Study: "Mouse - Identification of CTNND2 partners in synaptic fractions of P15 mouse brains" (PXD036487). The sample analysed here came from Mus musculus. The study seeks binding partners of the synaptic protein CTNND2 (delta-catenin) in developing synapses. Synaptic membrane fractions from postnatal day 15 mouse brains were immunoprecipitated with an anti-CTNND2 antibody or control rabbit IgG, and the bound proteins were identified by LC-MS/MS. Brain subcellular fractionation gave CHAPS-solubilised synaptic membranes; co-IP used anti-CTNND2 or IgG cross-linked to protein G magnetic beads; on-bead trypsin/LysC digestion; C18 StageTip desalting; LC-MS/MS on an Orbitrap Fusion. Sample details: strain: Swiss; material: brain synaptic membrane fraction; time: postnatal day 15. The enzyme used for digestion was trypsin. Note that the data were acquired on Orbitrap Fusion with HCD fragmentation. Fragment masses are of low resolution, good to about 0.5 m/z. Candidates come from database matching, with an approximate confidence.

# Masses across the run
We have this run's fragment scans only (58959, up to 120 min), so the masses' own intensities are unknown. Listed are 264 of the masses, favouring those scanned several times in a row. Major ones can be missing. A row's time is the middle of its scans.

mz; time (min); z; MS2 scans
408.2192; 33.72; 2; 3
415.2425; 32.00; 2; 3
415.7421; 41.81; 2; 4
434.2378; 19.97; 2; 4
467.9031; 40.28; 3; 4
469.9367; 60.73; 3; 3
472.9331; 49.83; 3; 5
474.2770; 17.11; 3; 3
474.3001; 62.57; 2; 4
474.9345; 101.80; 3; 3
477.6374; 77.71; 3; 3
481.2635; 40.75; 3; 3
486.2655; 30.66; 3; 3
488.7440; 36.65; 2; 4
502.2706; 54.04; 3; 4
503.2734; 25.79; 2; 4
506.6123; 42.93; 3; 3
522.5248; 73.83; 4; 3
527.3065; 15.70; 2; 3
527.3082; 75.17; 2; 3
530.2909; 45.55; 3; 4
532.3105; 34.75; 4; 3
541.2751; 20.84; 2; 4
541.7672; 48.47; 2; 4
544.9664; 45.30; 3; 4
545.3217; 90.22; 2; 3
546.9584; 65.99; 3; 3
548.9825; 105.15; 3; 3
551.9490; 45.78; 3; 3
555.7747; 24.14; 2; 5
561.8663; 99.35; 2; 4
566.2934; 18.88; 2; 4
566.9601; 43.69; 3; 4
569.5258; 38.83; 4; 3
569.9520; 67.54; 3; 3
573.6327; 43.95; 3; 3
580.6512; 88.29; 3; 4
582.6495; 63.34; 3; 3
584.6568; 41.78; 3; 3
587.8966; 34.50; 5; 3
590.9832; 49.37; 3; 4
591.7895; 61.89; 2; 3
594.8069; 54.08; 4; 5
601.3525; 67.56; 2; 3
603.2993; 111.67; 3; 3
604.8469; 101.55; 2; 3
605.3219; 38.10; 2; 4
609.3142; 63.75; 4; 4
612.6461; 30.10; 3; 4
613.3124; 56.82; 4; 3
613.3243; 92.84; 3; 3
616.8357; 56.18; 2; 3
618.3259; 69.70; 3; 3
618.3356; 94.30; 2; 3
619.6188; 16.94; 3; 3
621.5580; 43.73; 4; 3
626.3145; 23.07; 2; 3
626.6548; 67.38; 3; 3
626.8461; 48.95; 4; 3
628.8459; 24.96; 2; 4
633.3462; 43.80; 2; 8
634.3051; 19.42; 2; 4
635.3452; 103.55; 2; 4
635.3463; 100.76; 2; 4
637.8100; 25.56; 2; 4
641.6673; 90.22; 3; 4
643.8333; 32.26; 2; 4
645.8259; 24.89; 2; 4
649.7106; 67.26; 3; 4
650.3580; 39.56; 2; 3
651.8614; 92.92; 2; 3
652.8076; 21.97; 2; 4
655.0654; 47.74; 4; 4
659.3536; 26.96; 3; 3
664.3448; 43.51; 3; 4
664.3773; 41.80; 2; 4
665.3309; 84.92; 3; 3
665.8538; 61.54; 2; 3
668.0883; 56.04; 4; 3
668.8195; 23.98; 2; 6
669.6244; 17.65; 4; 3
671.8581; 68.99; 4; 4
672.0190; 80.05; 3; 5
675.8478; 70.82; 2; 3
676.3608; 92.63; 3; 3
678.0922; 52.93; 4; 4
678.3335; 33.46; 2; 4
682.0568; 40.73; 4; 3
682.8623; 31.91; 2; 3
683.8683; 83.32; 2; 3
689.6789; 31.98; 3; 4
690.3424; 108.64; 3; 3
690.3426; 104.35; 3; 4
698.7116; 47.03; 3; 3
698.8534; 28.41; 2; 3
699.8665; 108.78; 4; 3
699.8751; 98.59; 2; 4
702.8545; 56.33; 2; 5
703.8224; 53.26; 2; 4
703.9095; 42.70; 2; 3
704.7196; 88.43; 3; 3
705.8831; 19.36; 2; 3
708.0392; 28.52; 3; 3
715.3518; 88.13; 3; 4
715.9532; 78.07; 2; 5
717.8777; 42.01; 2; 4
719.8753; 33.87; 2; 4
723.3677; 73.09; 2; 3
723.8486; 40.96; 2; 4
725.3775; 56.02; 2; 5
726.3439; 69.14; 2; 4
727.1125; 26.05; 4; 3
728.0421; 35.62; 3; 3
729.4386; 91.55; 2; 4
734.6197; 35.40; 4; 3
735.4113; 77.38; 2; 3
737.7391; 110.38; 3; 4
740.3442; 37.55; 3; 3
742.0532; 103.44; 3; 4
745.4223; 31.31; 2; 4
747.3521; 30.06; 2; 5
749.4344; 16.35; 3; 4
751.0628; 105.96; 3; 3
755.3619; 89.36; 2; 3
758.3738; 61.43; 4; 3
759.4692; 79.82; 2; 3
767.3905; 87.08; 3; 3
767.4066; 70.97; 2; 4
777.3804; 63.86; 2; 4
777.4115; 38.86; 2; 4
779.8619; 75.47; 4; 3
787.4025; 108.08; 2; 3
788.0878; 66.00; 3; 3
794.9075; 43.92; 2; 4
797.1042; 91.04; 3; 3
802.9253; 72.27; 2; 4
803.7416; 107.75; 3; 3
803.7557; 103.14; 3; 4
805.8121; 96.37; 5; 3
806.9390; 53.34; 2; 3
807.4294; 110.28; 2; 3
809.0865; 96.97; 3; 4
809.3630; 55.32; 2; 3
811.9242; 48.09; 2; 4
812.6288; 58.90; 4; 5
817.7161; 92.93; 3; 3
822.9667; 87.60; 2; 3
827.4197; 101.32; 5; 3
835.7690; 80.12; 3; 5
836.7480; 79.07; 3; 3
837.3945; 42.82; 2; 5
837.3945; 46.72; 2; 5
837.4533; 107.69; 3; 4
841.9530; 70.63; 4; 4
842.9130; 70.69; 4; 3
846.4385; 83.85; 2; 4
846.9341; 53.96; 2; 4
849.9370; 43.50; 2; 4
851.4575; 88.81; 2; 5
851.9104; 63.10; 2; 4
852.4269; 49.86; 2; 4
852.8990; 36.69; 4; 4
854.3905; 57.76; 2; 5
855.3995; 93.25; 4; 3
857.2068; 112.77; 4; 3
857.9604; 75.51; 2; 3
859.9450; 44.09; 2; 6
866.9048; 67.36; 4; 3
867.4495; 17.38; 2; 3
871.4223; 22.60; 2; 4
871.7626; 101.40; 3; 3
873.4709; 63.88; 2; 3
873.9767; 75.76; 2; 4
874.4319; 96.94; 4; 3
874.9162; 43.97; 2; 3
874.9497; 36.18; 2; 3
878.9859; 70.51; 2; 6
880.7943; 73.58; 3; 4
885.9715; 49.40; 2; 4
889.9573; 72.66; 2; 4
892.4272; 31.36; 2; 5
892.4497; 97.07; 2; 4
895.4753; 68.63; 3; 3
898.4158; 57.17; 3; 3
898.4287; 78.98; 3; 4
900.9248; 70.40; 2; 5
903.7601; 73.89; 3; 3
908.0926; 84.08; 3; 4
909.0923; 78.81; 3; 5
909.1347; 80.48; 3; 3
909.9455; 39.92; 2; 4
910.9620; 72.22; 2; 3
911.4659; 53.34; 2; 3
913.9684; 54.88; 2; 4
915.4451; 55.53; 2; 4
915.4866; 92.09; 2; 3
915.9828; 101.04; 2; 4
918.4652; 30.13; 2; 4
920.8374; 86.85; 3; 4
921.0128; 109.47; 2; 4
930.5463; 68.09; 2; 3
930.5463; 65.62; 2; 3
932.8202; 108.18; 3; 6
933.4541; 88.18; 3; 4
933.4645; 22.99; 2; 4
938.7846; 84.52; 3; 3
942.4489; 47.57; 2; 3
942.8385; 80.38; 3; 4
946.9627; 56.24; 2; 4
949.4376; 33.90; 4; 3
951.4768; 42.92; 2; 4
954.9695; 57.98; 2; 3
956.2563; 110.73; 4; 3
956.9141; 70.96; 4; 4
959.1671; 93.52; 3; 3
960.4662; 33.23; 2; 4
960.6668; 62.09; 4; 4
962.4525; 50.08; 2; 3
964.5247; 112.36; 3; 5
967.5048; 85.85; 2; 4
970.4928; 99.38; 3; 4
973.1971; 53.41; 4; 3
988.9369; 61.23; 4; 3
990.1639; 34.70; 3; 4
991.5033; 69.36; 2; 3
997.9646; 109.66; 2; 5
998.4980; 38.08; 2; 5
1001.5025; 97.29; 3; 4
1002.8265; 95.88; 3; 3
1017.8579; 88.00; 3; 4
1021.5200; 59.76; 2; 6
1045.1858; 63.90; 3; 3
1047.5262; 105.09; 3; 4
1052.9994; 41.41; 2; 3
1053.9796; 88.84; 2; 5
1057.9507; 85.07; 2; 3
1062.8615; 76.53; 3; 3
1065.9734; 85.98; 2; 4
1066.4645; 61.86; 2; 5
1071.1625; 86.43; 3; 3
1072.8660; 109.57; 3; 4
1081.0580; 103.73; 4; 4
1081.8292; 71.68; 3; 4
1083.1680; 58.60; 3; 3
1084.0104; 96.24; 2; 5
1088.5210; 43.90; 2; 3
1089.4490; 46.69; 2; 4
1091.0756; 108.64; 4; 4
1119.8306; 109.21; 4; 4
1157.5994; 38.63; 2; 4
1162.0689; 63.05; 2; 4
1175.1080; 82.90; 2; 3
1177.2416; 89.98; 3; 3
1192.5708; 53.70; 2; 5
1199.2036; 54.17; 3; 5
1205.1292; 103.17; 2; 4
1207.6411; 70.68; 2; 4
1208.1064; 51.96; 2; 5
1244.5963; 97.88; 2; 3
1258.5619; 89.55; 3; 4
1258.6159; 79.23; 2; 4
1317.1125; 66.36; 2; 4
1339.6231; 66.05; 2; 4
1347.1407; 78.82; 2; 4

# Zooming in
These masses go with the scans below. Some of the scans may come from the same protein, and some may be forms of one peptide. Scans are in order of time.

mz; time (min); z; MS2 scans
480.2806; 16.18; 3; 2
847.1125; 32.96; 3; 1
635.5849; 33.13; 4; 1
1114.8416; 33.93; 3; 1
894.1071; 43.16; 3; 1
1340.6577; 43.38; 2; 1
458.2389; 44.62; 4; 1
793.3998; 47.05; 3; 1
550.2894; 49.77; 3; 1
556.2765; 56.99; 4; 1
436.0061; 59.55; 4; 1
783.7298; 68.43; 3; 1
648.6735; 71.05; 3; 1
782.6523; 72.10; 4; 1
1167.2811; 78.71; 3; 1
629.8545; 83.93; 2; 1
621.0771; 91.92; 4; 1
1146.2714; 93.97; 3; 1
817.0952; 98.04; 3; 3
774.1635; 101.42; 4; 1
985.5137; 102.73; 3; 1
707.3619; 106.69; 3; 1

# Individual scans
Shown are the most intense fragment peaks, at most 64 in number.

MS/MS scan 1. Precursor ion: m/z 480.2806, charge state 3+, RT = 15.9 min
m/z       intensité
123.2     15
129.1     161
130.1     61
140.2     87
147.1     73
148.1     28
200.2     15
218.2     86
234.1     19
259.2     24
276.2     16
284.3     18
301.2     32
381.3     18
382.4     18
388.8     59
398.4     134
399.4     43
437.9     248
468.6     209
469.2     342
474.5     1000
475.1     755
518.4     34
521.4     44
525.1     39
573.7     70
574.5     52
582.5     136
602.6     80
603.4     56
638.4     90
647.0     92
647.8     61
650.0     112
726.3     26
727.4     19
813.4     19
Plausible peptides: {"RELAPLQELIEK": "99%"}
Assignments: 129.1: a1+ or y1-H2O+; 147.1: y1+; 259.2: y2-NH3+; 469.2: b8++; 474.5: parent-H2O+++; 582.5: b10++; 647.0: b11++

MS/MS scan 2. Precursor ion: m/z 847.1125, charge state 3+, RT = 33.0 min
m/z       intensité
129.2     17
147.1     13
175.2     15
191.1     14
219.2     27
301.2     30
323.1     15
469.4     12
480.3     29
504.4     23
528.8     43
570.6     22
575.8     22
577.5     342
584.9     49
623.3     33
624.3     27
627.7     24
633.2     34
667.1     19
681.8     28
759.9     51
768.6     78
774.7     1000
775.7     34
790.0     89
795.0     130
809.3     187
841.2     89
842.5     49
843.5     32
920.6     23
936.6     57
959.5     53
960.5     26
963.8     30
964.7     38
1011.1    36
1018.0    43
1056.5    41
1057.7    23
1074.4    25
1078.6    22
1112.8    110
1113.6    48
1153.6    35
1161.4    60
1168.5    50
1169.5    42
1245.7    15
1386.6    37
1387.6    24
Plausible peptides: {"FAPPAESGSPSKETPPPPAAPPKPGK": "90%"}
Assignments: 147.1: y1+; 191.1: a2+; 219.2: b2+; 301.2: y3+; 480.3: y10++; 528.8: y11++; 577.5: y12++; 623.3: y6+; 627.7: y13++; 774.7: y24+++; 841.2: parent-H2O+++; 920.6: y19++; 959.5: y10+; 960.5: y10+ isotope; 1056.5: y11+; 1057.7: y11+ isotope; 1112.8: y23++; 1153.6: y12+; 1161.4: y24++; 1386.6: b14+; 1387.6: b14+ isotope

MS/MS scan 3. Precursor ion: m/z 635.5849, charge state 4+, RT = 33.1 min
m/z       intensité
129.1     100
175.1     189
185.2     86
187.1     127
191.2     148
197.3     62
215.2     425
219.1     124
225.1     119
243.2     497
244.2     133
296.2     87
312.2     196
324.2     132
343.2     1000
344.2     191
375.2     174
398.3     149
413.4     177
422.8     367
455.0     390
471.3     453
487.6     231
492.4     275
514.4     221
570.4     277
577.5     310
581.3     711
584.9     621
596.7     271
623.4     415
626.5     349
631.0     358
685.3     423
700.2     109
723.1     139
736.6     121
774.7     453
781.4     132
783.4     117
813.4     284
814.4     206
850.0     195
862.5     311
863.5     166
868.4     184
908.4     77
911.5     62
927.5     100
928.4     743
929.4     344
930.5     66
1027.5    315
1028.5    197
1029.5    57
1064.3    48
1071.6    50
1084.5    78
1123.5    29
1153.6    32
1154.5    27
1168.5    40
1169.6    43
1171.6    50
The same neutral mass as scan 2, at another charge and at about the same time. Shared peaks include scan 2's b2+, y6+, y12+, y12++ and y24+++.
Plausible peptides: {"FAPPAESGSPSKETPPPPAAPPKPGK": "90%"}
Assignments: 129.1: y1-H2O+; 187.1: y2-NH3+; 191.2: a2+; 215.2: y4++; 219.1: b2+; 312.2: y6++; 577.5: y12++; 623.4: y6+; 631.0: parent-H2O++++; 700.2: b7+; 774.7: y24+++; 862.5: y9+; 863.5: y9+ isotope; 911.5: y19-H2O++; 1064.3: y22++; 1153.6: y12+; 1154.5: y12+ isotope; 1168.5: b24++

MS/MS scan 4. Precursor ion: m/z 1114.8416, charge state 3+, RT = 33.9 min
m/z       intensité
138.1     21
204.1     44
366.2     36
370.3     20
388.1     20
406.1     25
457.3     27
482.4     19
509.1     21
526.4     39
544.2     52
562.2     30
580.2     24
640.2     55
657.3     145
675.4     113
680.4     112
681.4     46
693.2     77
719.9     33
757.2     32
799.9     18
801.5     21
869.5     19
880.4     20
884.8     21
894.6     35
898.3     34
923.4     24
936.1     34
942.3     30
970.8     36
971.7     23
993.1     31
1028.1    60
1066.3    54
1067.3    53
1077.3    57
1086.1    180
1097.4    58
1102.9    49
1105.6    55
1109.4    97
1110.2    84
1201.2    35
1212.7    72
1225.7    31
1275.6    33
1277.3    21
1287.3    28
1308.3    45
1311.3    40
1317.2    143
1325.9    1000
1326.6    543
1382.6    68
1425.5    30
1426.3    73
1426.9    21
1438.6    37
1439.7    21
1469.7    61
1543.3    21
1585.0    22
Plausible peptides: {"SGSSSSSIPESQSNHSNQSDSGVSDTLPTGHIR": "90%"}
Assignments: 204.1: a3+; 406.1: b5+; 482.4: y4+; 562.2: b7-H2O+; 580.2: b7+; 675.4: b8-H2O+; 680.4: y6+; 681.4: y6+ isotope; 693.2: b8+; 894.6: y8+; 1086.1: y32+++; 1212.7: y23++; 1275.6: b26++; 1277.3: y24++; 1325.9: y25++

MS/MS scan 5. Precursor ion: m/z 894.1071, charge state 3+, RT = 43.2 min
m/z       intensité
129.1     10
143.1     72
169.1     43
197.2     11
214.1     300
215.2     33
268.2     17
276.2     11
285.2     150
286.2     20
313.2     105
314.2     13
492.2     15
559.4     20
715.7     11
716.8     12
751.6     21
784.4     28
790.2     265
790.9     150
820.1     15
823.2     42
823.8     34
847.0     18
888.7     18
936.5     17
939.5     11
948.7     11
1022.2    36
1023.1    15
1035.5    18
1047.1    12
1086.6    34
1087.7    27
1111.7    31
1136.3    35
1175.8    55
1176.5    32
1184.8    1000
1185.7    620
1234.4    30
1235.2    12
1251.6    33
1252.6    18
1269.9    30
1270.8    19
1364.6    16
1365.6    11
Plausible peptides: {"AAAVPVEFKEHHLSEVQNMASEEK": "99%"}
Assignments: 143.1: b2+; 214.1: b3+; 285.2: a4+; 313.2: b4+; 751.6: y13++; 790.2: y20+++ or y7-H2O+; 1022.2: y17++; 1136.3: y19++; 1175.8: y20-H2O++; 1184.8: y20++; 1251.6: y11+; 1252.6: y11+ isotope; 1269.9: y22++; 1364.6: y12+; 1365.6: y12+ isotope

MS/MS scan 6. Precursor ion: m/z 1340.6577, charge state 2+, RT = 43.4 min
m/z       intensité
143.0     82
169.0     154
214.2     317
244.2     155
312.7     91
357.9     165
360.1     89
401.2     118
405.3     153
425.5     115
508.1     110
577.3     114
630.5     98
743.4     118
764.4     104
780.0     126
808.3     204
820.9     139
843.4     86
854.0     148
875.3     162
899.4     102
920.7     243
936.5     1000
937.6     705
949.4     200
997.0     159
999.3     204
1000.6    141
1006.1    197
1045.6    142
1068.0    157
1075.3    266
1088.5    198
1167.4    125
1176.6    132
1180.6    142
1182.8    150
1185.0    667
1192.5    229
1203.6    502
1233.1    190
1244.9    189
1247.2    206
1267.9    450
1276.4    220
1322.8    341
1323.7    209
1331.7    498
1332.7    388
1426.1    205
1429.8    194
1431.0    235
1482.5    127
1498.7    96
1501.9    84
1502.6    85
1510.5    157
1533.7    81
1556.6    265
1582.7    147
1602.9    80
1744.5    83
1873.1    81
Same neutral mass as scan 5, at another charge and at about the same time. The peaks in common include that scan's b2+, b3+ and y20++.
Plausible peptides: {"AAAVPVEFKEHHLSEVQNMASEEK": "90%"}
Assignments: 143.0: b2+; 214.2: b3+; 405.3: y3+; 808.3: y7+; 936.5: y8+; 937.6: y8+ isotope; 1185.0: y20++; 1203.6: b22++; 1267.9: b23++; 1331.7: parent-H2O++; 1429.8: b13+; 1498.7: b14-H2O+; 1501.9: y13+; 1873.1: b17+

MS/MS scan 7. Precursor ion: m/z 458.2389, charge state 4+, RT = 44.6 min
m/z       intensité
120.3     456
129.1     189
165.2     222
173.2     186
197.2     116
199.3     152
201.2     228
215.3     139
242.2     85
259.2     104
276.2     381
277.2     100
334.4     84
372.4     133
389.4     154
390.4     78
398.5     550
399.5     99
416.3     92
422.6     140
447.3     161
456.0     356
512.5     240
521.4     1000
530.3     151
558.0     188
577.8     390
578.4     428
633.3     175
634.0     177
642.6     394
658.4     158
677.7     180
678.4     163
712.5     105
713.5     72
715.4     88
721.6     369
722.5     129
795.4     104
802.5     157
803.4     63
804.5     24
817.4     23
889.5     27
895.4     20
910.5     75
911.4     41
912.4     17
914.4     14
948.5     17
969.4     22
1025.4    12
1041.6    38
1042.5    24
Plausible peptides: {"FQLSAEIMDHQNRLK": "99%"}
Assignments: 120.3: Imm-F; 129.1: y1-H2O+; 242.2: y2-H2O+; 259.2: b2-NH3+; 276.2: b2+; 389.4: b3+; 398.5: y6++ or y3-H2O+; 416.3: y3+; 456.0: y7++; 512.5: y8-H2O++ or y4-H2O+; 521.4: y8++; 530.3: y4+; 577.8: y9++; 633.3: y10-H2O++; 642.6: y10++; 658.4: y5+; 677.7: y11++; 712.5: y12-H2O++; 721.6: y12++; 795.4: y6+; 910.5: y7+; 911.4: y7+ isotope; 1041.6: y8+; 1042.5: y8+ isotope

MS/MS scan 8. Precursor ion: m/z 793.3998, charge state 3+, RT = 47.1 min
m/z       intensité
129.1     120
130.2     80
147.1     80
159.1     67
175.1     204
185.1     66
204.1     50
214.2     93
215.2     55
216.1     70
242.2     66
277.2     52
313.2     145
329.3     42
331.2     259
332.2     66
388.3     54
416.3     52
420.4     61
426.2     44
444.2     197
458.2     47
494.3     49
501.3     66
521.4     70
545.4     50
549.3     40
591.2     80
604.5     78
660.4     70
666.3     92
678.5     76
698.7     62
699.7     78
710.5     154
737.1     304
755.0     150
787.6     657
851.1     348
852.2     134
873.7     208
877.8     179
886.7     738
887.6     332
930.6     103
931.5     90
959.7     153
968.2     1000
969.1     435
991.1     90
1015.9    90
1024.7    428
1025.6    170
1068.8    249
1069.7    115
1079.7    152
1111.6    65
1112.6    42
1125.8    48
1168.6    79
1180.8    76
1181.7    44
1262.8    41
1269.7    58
Plausible peptides: {"DSQLYALDYETLTRPHSGRR": "99%"}
Assignments: 175.1: y1+; 185.1: b2-H2O+; 313.2: b3-H2O+ or y2-H2O+; 331.2: y2+ or b3+; 388.3: y3+; 416.3: a4+; 426.2: b4-H2O+; 444.2: b4+; 458.2: y4-NH3+; 660.4: b6-H2O+; 678.5: b6+; 737.1: y12++; 787.6: parent-H2O+++; 851.1: y14++; 877.8: y15-H2O++; 886.7: y15++; 968.2: y16++; 1024.7: y17++ or b18++; 1079.7: y9+; 1180.8: y10+; 1181.7: y10+ isotope

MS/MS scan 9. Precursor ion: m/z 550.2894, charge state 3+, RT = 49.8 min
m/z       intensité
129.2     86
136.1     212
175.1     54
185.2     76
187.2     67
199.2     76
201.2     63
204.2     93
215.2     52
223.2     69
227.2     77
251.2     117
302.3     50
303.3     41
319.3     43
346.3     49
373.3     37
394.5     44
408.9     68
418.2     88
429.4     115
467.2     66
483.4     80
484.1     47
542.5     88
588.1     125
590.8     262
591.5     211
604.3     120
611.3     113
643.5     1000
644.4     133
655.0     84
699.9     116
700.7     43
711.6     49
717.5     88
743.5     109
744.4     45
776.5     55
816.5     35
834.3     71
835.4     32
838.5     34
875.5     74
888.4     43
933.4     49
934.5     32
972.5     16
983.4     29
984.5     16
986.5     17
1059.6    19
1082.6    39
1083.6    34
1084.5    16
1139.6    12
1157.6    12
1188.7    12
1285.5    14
Plausible peptides: {"YSIPEELDRGSVVGK": "99%"}
Assignments: 129.2: y1-H2O+; 136.1: Imm-Y; 204.2: y2+; 223.2: a2+; 251.2: b2+; 346.3: b3-H2O+; 429.4: y12+++; 467.2: y13+++; 643.5: y12++; 699.9: y13++; 1059.6: y10+; 1188.7: y11+; 1285.5: y12+

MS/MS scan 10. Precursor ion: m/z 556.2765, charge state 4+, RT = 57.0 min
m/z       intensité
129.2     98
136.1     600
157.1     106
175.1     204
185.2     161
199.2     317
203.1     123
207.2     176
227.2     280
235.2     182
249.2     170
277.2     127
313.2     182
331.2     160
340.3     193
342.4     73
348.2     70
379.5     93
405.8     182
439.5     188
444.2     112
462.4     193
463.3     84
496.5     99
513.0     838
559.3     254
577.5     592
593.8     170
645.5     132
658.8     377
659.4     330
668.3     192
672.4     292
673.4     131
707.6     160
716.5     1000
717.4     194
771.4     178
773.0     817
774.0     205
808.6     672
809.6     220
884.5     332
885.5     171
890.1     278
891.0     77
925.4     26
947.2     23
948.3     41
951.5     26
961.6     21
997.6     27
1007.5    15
Compared with scan 8, this peptide measures about 156.10 Da lighter. Shared peaks include scan 8's b4+ and y1+. Shifted by that mass, divided by the ion's charge: that scan's y12++ to 658.8 (y11++ here), y14++ to 773.0 (y13++ here), y15++ to 808.6 (y14++ here), y16++ to 890.1 (y15++ here).
Plausible peptides: {"DSQLYALDYETLTRPHSGR": "99%"}
Assignments: 136.1: Imm-Y; 157.1: y1-H2O+; 175.1: y1+; 203.1: b2+; 277.2: y5++; 313.2: b3-H2O+; 331.2: b3+; 342.4: y9+++; 405.8: y7++; 444.2: b4+; 462.4: y8++; 513.0: y9++; 577.5: y10++; 593.8: y15+++; 658.8: y11++; 716.5: y12++; 773.0: y13++; 808.6: y14++; 890.1: y15++; 1007.5: y9-NH3+

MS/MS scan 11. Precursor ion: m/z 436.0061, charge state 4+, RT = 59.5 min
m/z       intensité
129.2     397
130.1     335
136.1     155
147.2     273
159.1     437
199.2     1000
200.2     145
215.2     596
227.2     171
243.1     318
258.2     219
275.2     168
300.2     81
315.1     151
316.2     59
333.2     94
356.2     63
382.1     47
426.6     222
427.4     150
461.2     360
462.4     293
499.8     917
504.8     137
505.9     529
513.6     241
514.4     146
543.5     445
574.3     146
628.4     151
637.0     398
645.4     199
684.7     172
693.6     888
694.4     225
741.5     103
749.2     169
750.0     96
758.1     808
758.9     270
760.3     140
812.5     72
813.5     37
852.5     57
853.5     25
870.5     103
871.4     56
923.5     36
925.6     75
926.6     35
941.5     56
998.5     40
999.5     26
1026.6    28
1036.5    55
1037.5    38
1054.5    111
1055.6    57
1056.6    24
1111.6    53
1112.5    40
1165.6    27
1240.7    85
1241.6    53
Plausible peptides: {"LIELLRDKDALWQK": "99%"}
Assignments: 129.2: y1-H2O+; 147.2: y1+; 159.1: Imm-W; 199.2: a2+; 227.2: b2+; 258.2: y2-NH3+; 275.2: y2+; 356.2: b3+; 461.2: y3+; 505.9: y12+++; 543.5: y13+++; 574.3: y4+; 637.0: y10++; 645.4: y5+; 693.6: y11++; 749.2: y12-H2O++; 758.1: y12++; 760.3: y6+

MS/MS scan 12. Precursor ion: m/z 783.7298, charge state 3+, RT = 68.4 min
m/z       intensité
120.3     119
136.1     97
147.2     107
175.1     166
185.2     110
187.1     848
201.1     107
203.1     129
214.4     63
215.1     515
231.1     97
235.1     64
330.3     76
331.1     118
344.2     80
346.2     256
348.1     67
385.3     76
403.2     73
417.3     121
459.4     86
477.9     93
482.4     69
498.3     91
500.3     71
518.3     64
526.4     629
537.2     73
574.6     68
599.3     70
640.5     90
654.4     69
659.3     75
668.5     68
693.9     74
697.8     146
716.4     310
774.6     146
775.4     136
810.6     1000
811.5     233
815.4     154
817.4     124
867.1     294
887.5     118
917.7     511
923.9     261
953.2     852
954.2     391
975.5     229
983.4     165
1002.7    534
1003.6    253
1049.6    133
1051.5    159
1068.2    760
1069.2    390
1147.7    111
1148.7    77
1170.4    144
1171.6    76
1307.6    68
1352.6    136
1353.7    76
Plausible peptides: {"TIMVATLGPASHSYDESLSTLR": "99%"}
Assignments: 136.1: Imm-Y; 175.1: y1+; 187.1: a2+; 215.1: b2+; 346.2: b3+; 403.2: y7++; 417.3: a4+; 498.3: b5-H2O+; 599.3: b6-H2O+; 654.4: y11++; 659.3: y6-NH3+; 697.8: y12++; 810.6: y15++; 867.1: y16++; 917.7: y17++; 953.2: y18++; 1002.7: y19++; 1068.2: y20++; 1170.4: y10+; 1171.6: y10+ isotope; 1307.6: y11+

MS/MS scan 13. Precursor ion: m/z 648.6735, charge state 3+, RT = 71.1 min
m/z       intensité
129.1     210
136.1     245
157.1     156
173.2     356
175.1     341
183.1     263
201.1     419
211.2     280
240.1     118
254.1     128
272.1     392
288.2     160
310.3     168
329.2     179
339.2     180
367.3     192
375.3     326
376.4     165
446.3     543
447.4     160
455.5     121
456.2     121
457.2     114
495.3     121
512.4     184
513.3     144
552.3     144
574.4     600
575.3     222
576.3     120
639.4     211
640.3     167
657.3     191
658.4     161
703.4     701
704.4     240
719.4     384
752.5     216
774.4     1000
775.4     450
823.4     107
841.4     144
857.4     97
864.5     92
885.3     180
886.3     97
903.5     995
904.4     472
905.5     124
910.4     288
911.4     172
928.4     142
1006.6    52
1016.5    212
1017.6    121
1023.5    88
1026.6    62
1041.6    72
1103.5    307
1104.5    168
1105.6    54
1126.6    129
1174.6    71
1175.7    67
Plausible peptides: {"EAAIQGSLASLEAEQASIR": "99%"}
Assignments: 157.1: y1-H2O+; 173.2: a2+; 175.1: y1+; 183.1: b2-H2O+; 201.1: b2+; 254.1: b3-H2O+; 272.1: b3+; 288.2: y2+; 367.3: b4-H2O+; 375.3: y3+; 446.3: y4+; 447.4: y4+ isotope; 495.3: b5-H2O+; 512.4: b11-H2O++; 552.3: y10++ or b6-H2O+; 574.4: y5+; 575.3: y5+ isotope; 639.4: b7-H2O+; 657.3: b7+; 703.4: y6+; 704.4: y6+ isotope; 752.5: b8-H2O+; 774.4: y7+; 775.4: y7+ isotope; 823.4: b9-H2O+; 841.4: b9+; 903.5: y8+; 904.4: y8+ isotope; 910.4: b10-H2O+; 911.4: b10-H2O+ isotope; 928.4: b10+; 1016.5: y9+; 1017.6: y9+ isotope; 1023.5: b11-H2O+; 1041.6: b11+; 1103.5: y10+; 1104.5: y10+ isotope; 1174.6: y11+

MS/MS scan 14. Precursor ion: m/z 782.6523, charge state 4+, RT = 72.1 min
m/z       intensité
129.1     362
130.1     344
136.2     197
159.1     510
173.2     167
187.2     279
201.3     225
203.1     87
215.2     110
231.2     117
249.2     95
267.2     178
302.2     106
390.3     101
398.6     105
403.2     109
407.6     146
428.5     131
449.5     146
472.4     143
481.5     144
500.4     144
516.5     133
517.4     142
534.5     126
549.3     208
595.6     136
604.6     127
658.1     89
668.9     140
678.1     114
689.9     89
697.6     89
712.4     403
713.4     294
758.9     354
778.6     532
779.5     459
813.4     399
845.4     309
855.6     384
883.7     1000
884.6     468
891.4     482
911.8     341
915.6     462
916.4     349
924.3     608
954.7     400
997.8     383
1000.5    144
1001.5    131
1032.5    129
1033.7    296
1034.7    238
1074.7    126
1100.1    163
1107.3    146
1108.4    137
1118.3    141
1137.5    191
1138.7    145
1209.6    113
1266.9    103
Plausible peptides: {"HEEEAFTAFTAKPEDRLNSVPYPPLLR": "99%"}
Assignments: 136.2: Imm-Y; 201.3: y3++; 249.2: b2-H2O+; 267.2: b2+; 428.5: y7++; 595.6: y5+; 689.9: y18+++; 758.9: b20+++ or y6+; 778.6: parent-H2O++++; 855.6: y7+; 883.7: y15++; 911.8: y24+++; 915.6: b8+; 954.7: y8+; 997.8: y26+++; 1033.7: y18++; 1107.3: y19++; 1137.5: b20++; 1138.7: y10-NH3+; 1266.9: y22++

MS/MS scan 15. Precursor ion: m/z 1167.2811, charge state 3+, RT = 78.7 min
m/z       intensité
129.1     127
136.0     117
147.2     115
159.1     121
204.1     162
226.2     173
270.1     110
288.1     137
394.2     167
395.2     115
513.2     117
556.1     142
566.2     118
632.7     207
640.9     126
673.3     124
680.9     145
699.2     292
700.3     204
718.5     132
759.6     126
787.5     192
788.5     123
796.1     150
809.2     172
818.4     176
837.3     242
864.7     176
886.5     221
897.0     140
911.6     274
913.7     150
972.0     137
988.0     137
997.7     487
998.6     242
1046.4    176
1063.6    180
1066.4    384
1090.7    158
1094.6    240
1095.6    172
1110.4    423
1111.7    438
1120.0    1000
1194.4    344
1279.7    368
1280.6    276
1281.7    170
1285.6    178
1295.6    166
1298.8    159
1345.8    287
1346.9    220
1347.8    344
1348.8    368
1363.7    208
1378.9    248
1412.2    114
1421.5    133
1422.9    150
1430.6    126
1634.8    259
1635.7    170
Plausible peptides: none found

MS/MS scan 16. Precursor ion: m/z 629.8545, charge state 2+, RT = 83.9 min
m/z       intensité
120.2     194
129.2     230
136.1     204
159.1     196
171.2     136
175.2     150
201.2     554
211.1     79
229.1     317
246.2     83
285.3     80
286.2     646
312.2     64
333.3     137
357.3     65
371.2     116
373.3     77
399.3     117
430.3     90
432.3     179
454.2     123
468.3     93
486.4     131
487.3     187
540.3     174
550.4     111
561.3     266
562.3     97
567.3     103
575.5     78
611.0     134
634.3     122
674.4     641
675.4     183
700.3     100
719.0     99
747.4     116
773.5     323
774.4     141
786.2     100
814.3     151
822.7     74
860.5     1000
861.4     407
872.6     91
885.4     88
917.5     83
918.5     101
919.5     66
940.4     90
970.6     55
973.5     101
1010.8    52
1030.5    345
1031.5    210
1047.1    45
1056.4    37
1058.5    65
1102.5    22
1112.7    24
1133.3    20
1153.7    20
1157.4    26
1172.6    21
Plausible peptides: {"DLGLSVLEVSAR": "99%"}
Assignments: 175.2: y1+; 201.2: a2+; 211.1: b2-H2O+; 229.1: b2+; 246.2: y2+; 286.2: b3+; 333.3: y3+; 371.2: a4+; 399.3: b4+; 432.3: y4+; 468.3: b5-H2O+; 486.4: b5+; 487.3: y9++; 561.3: y5+; 562.3: y5+ isotope; 567.3: b6-H2O+; 674.4: y6+; 675.4: y6+ isotope; 773.5: y7+; 774.4: y7+ isotope; 860.5: y8+; 861.4: y8+ isotope; 973.5: y9+; 1030.5: y10+; 1031.5: y10+ isotope

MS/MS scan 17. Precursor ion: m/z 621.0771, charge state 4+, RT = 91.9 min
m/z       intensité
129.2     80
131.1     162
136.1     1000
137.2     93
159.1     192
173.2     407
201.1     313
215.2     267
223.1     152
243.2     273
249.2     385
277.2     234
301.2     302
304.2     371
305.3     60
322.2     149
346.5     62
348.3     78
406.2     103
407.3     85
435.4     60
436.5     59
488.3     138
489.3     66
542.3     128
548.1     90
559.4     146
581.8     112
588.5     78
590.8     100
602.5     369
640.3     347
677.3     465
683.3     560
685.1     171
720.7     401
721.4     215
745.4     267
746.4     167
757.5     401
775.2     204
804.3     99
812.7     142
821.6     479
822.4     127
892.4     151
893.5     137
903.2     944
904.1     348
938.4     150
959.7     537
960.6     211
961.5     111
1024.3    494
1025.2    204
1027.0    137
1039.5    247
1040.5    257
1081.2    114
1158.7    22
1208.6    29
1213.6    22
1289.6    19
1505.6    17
Plausible peptides: {"ASYLEIYQEEIRDLLSKEPGK": "99%"}
Assignments: 129.2: y1-H2O+; 131.1: a2+; 136.1: Imm-Y; 159.1: b2+; 301.2: y3+; 304.2: b3-H2O+; 322.2: b3+; 435.4: b4+; 548.1: y14+++; 602.5: y15+++; 640.3: y16+++; 677.3: b6+; 683.3: y17+++; 720.7: y18+++; 757.5: y13++; 775.2: y19+++; 804.3: y20+++; 821.6: y14++; 903.2: y15++; 959.7: y16++; 1024.3: y17++; 1027.0: b17++; 1208.6: b10-H2O+

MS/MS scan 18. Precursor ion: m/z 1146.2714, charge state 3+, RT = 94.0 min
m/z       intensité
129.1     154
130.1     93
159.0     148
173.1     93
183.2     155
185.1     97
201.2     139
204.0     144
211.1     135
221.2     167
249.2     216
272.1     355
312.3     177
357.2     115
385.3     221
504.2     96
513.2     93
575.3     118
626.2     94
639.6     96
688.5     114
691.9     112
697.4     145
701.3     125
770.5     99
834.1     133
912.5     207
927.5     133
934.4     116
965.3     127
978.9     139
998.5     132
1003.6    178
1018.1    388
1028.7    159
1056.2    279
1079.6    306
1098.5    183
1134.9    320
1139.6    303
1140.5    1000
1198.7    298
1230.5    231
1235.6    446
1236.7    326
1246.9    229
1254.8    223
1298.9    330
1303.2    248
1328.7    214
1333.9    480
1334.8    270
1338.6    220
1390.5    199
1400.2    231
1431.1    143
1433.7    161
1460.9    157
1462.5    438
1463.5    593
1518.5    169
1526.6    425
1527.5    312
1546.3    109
Plausible peptides: {"EAAIQGSLASLEAEQASIRHLGNQMEASLLAVK at M+1": "85%"}
Assignments: 129.1: y1-H2O+; 159.0: y3++; 173.1: a2+; 183.2: b2-H2O+; 201.2: b2+; 272.1: b3+; 357.2: a4+; 385.3: b4+; 513.2: b5+; 688.5: b20+++; 701.3: y7+; 770.5: b8+; 834.1: y15++; 927.5: y26+++; 934.4: y17++; 965.3: b28+++; 1018.1: y29+++; 1079.6: y31+++ or b21-H2O++; 1098.5: y20++; 1254.8: y23++; 1333.9: y25++; 1390.5: y26++; 1433.7: y27++; 1462.5: y28++; 1526.6: y29++

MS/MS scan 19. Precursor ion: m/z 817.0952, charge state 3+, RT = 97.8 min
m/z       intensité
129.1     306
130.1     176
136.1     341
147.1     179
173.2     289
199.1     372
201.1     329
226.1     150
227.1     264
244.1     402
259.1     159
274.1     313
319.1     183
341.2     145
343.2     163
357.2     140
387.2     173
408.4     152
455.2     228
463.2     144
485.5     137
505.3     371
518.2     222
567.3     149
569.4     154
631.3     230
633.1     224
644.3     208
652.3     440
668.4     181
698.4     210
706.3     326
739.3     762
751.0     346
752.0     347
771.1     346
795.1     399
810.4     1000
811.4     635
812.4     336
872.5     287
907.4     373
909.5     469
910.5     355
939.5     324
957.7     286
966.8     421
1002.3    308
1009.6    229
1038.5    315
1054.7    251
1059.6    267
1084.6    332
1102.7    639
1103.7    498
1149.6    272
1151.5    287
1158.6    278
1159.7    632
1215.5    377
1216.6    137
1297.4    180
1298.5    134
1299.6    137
Plausible peptides: {"SGELMIKLPLTVEEVASFGEGSR": "99%"}
Assignments: 274.1: b3+; 319.1: y3+; 387.2: b4+; 455.2: y9++; 485.5: b9++; 505.3: y5+; 518.2: b5+; 631.3: b6+; 652.3: y6+; 706.3: b13++; 739.3: y7+; 771.1: b14++; 810.4: y8+; 811.4: y8+ isotope; 872.5: b8+; 909.5: y9+; 957.7: y18-H2O++; 966.8: y18++; 1038.5: y10+

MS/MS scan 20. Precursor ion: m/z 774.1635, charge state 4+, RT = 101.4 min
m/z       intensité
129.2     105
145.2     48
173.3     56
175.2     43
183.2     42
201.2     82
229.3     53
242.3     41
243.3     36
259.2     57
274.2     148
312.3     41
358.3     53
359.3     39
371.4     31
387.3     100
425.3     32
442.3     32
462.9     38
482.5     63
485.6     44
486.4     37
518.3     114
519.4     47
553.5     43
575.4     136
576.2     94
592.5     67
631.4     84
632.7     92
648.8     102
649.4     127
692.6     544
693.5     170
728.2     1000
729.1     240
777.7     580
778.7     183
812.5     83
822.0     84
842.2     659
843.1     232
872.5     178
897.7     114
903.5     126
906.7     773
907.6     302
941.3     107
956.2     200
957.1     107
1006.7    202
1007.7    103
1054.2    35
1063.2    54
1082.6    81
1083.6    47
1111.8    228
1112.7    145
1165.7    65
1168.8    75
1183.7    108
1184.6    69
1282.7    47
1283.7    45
Against scan 19, this peptide measures about 644.36 Da heavier. Recurring here: that scan's b4+, b5+, b6+, b8+ and b9++. Shifted by that mass, divided by the ion's charge: scan 19's y9++ to 777.7 (y14++ here).
Plausible peptides: {"SGELMIKLPLTVEEVASFGEGSRELFVR": "99%"}
Assignments: 145.2: b2+; 175.2: y1+; 274.2: y2+; 387.3: b4+; 482.5: y8++; 485.6: b9++; 518.3: b5+; 519.4: b5+ isotope; 575.4: y10++; 592.5: b11++; 631.4: b6+; 692.6: y12++; 728.2: y13++; 777.7: y14++; 822.0: y22+++; 842.2: y15++; 872.5: b8+; 903.5: y24+++; 906.7: y16++ or y7+; 941.3: y25+++ or b26+++; 956.2: y17++; 1006.7: y18++; 1054.2: y19-H2O++; 1063.2: y19++; 1082.6: b10+; 1083.6: b10+ isotope; 1111.8: y20++; 1165.7: b11-H2O+; 1183.7: b11+; 1184.6: b11+ isotope; 1282.7: b12+; 1283.7: b12+ isotope

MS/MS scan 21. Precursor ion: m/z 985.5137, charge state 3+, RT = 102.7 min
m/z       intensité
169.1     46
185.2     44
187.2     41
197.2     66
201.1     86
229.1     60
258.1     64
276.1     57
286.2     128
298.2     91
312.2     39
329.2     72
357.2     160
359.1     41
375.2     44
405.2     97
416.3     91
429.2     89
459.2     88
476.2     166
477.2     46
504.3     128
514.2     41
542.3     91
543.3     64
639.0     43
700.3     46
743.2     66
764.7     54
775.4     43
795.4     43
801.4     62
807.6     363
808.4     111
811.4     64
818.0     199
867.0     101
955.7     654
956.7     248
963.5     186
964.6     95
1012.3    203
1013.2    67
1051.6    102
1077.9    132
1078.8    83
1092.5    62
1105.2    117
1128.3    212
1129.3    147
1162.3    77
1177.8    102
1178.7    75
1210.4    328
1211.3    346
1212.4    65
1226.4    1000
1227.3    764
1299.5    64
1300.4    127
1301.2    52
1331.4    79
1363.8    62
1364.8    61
Plausible peptides: {"VEGAFPVTMLPGDGVGPELMHAVKEVFK": "90%"}
Assignments: 197.2: y3++; 201.1: a2+; 229.1: b2+; 258.1: a3+; 276.1: y2-H2O+; 286.2: b3+; 329.2: a4+; 357.2: b4+; 476.2: a5+; 504.3: b5+; 700.3: b7+; 743.2: y13++; 764.7: b16++; 801.4: b8+; 818.0: y23+++; 867.0: y24+++; 955.7: y18++; 1012.3: y19++; 1077.9: y20++; 1128.3: y21++; 1177.8: y22++; 1226.4: y23++; 1331.4: b26++; 1363.8: y26++

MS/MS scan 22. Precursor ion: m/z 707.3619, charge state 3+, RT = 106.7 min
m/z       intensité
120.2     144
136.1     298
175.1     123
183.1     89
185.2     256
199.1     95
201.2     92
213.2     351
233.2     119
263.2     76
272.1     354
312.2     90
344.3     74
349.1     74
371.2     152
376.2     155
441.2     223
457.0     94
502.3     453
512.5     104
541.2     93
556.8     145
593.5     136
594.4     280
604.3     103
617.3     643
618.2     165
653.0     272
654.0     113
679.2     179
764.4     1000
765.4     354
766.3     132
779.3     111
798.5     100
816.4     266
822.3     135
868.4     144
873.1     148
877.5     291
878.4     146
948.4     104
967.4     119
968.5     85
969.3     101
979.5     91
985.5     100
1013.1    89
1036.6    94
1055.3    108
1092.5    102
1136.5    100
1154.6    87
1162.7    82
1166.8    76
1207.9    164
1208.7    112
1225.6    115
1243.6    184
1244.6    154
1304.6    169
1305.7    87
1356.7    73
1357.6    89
Plausible peptides: {"VLYPTLEPDGSALFDMVPR": "99%"}
Assignments: 120.2: Imm-F; 136.1: Imm-Y; 175.1: y1+; 185.2: a2+; 213.2: b2+; 272.1: y2+; 344.3: b6++; 371.2: y3+; 376.2: b3+; 502.3: y4+; 604.3: y11++; 617.3: y5+; 618.2: y5+ isotope; 653.0: y12++; 764.4: y6+; 765.4: y6+ isotope; 816.4: b7+; 873.1: y16++; 877.5: y7+; 878.4: y7+ isotope; 948.4: y8+; 1092.5: y10+; 1225.6: b12-H2O+; 1243.6: b12+; 1244.6: b12+ isotope; 1304.6: y12+; 1305.7: y12+ isotope; 1356.7: b13+

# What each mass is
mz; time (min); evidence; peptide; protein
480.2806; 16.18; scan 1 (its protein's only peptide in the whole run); RELAPLQELIEK; Mob1a (or a close relative) (rests on one peptide)
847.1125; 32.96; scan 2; FAPPAESGSPSKETPPPPAAPPKPGK; Raph1
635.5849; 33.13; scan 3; FAPPAESGSPSKETPPPPAAPPKPGK; Raph1
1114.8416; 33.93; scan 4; SGSSSSSIPESQSNHSNQSDSGVSDTLPTGHIR; Raph1
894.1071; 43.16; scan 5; AAAVPVEFKEHHLSEVQNMASEEK; Idh3b
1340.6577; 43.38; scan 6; AAAVPVEFKEHHLSEVQNMASEEK; Idh3b
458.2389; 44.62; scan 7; FQLSAEIMDHQNRLK; Fyco1
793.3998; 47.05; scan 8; DSQLYALDYETLTRPHSGRR; Mrps34
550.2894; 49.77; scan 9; YSIPEELDRGSVVGK; Pcdhgb7
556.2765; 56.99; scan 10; DSQLYALDYETLTRPHSGR; Mrps34
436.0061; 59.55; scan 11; LIELLRDKDALWQK; Fyco1
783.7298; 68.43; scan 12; TIMVATLGPASHSYDESLSTLR; Kif3c
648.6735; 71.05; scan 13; EAAIQGSLASLEAEQASIR; Fyco1
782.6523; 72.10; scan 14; HEEEAFTAFTAKPEDRLNSVPYPPLLR; Mrps34
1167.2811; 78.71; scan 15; unlabelled; -
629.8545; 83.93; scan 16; DLGLSVLEVSAR; Pcdhgb7
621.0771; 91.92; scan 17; ASYLEIYQEEIRDLLSKEPGK; Kif3c
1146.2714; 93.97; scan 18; EAAIQGSLASLEAEQASIRHLGNQMEASLLAVK at M+1; Fyco1
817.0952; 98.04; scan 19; SGELMIKLPLTVEEVASFGEGSR; Fyco1
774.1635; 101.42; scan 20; SGELMIKLPLTVEEVASFGEGSRELFVR; Fyco1
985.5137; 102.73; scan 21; VEGAFPVTMLPGDGVGPELMHAVKEVFK; Idh3b
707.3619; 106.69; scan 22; VLYPTLEPDGSALFDMVPR; Pcdhgb7

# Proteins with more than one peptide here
- Scans 2, 3 and 4: 2 peptides of Ras association (RalGDS/AF-6) and pleckstrin homology domains 1 (Raph1, F2Z3U3). These scans cover residues 537-569 and 1019-1044 of its 1266 residues.
- Scans 5, 6 and 21: 2 peptides of Isocitrate dehydrogenase [NAD] subunit, mitochondrial (Idh3b, Q91VA7). These scans cover residues 44-95 of its 384 residues.
- Scans 7, 11, 13, 18, 19 and 20: 6 peptides of FYVE and coiled-coil domain-containing protein 1 (Fyco1, Q8VDC1). These scans cover residues 617-649, 964-978, 1100-1113 and 1302-1329 of its 1437 residues.
- Scans 8, 10 and 14: 3 peptides of Small ribosomal subunit protein mS34 (Mrps34, Q9JIK9). These scans cover residues 30-49 and 145-171 of its 218 residues.
- Scans 9, 16 and 22: 3 peptides of Pcdhgb7 protein (Pcdhgb7, Q6NXY6). These scans cover residues 35-49, 53-64 and 562-580 of its 931 residues.
- Scans 12 and 17: 2 peptides of Kinesin-like protein KIF3C (Kif3c, O35066). These scans cover residues 143-163 and 338-359 of its 796 residues.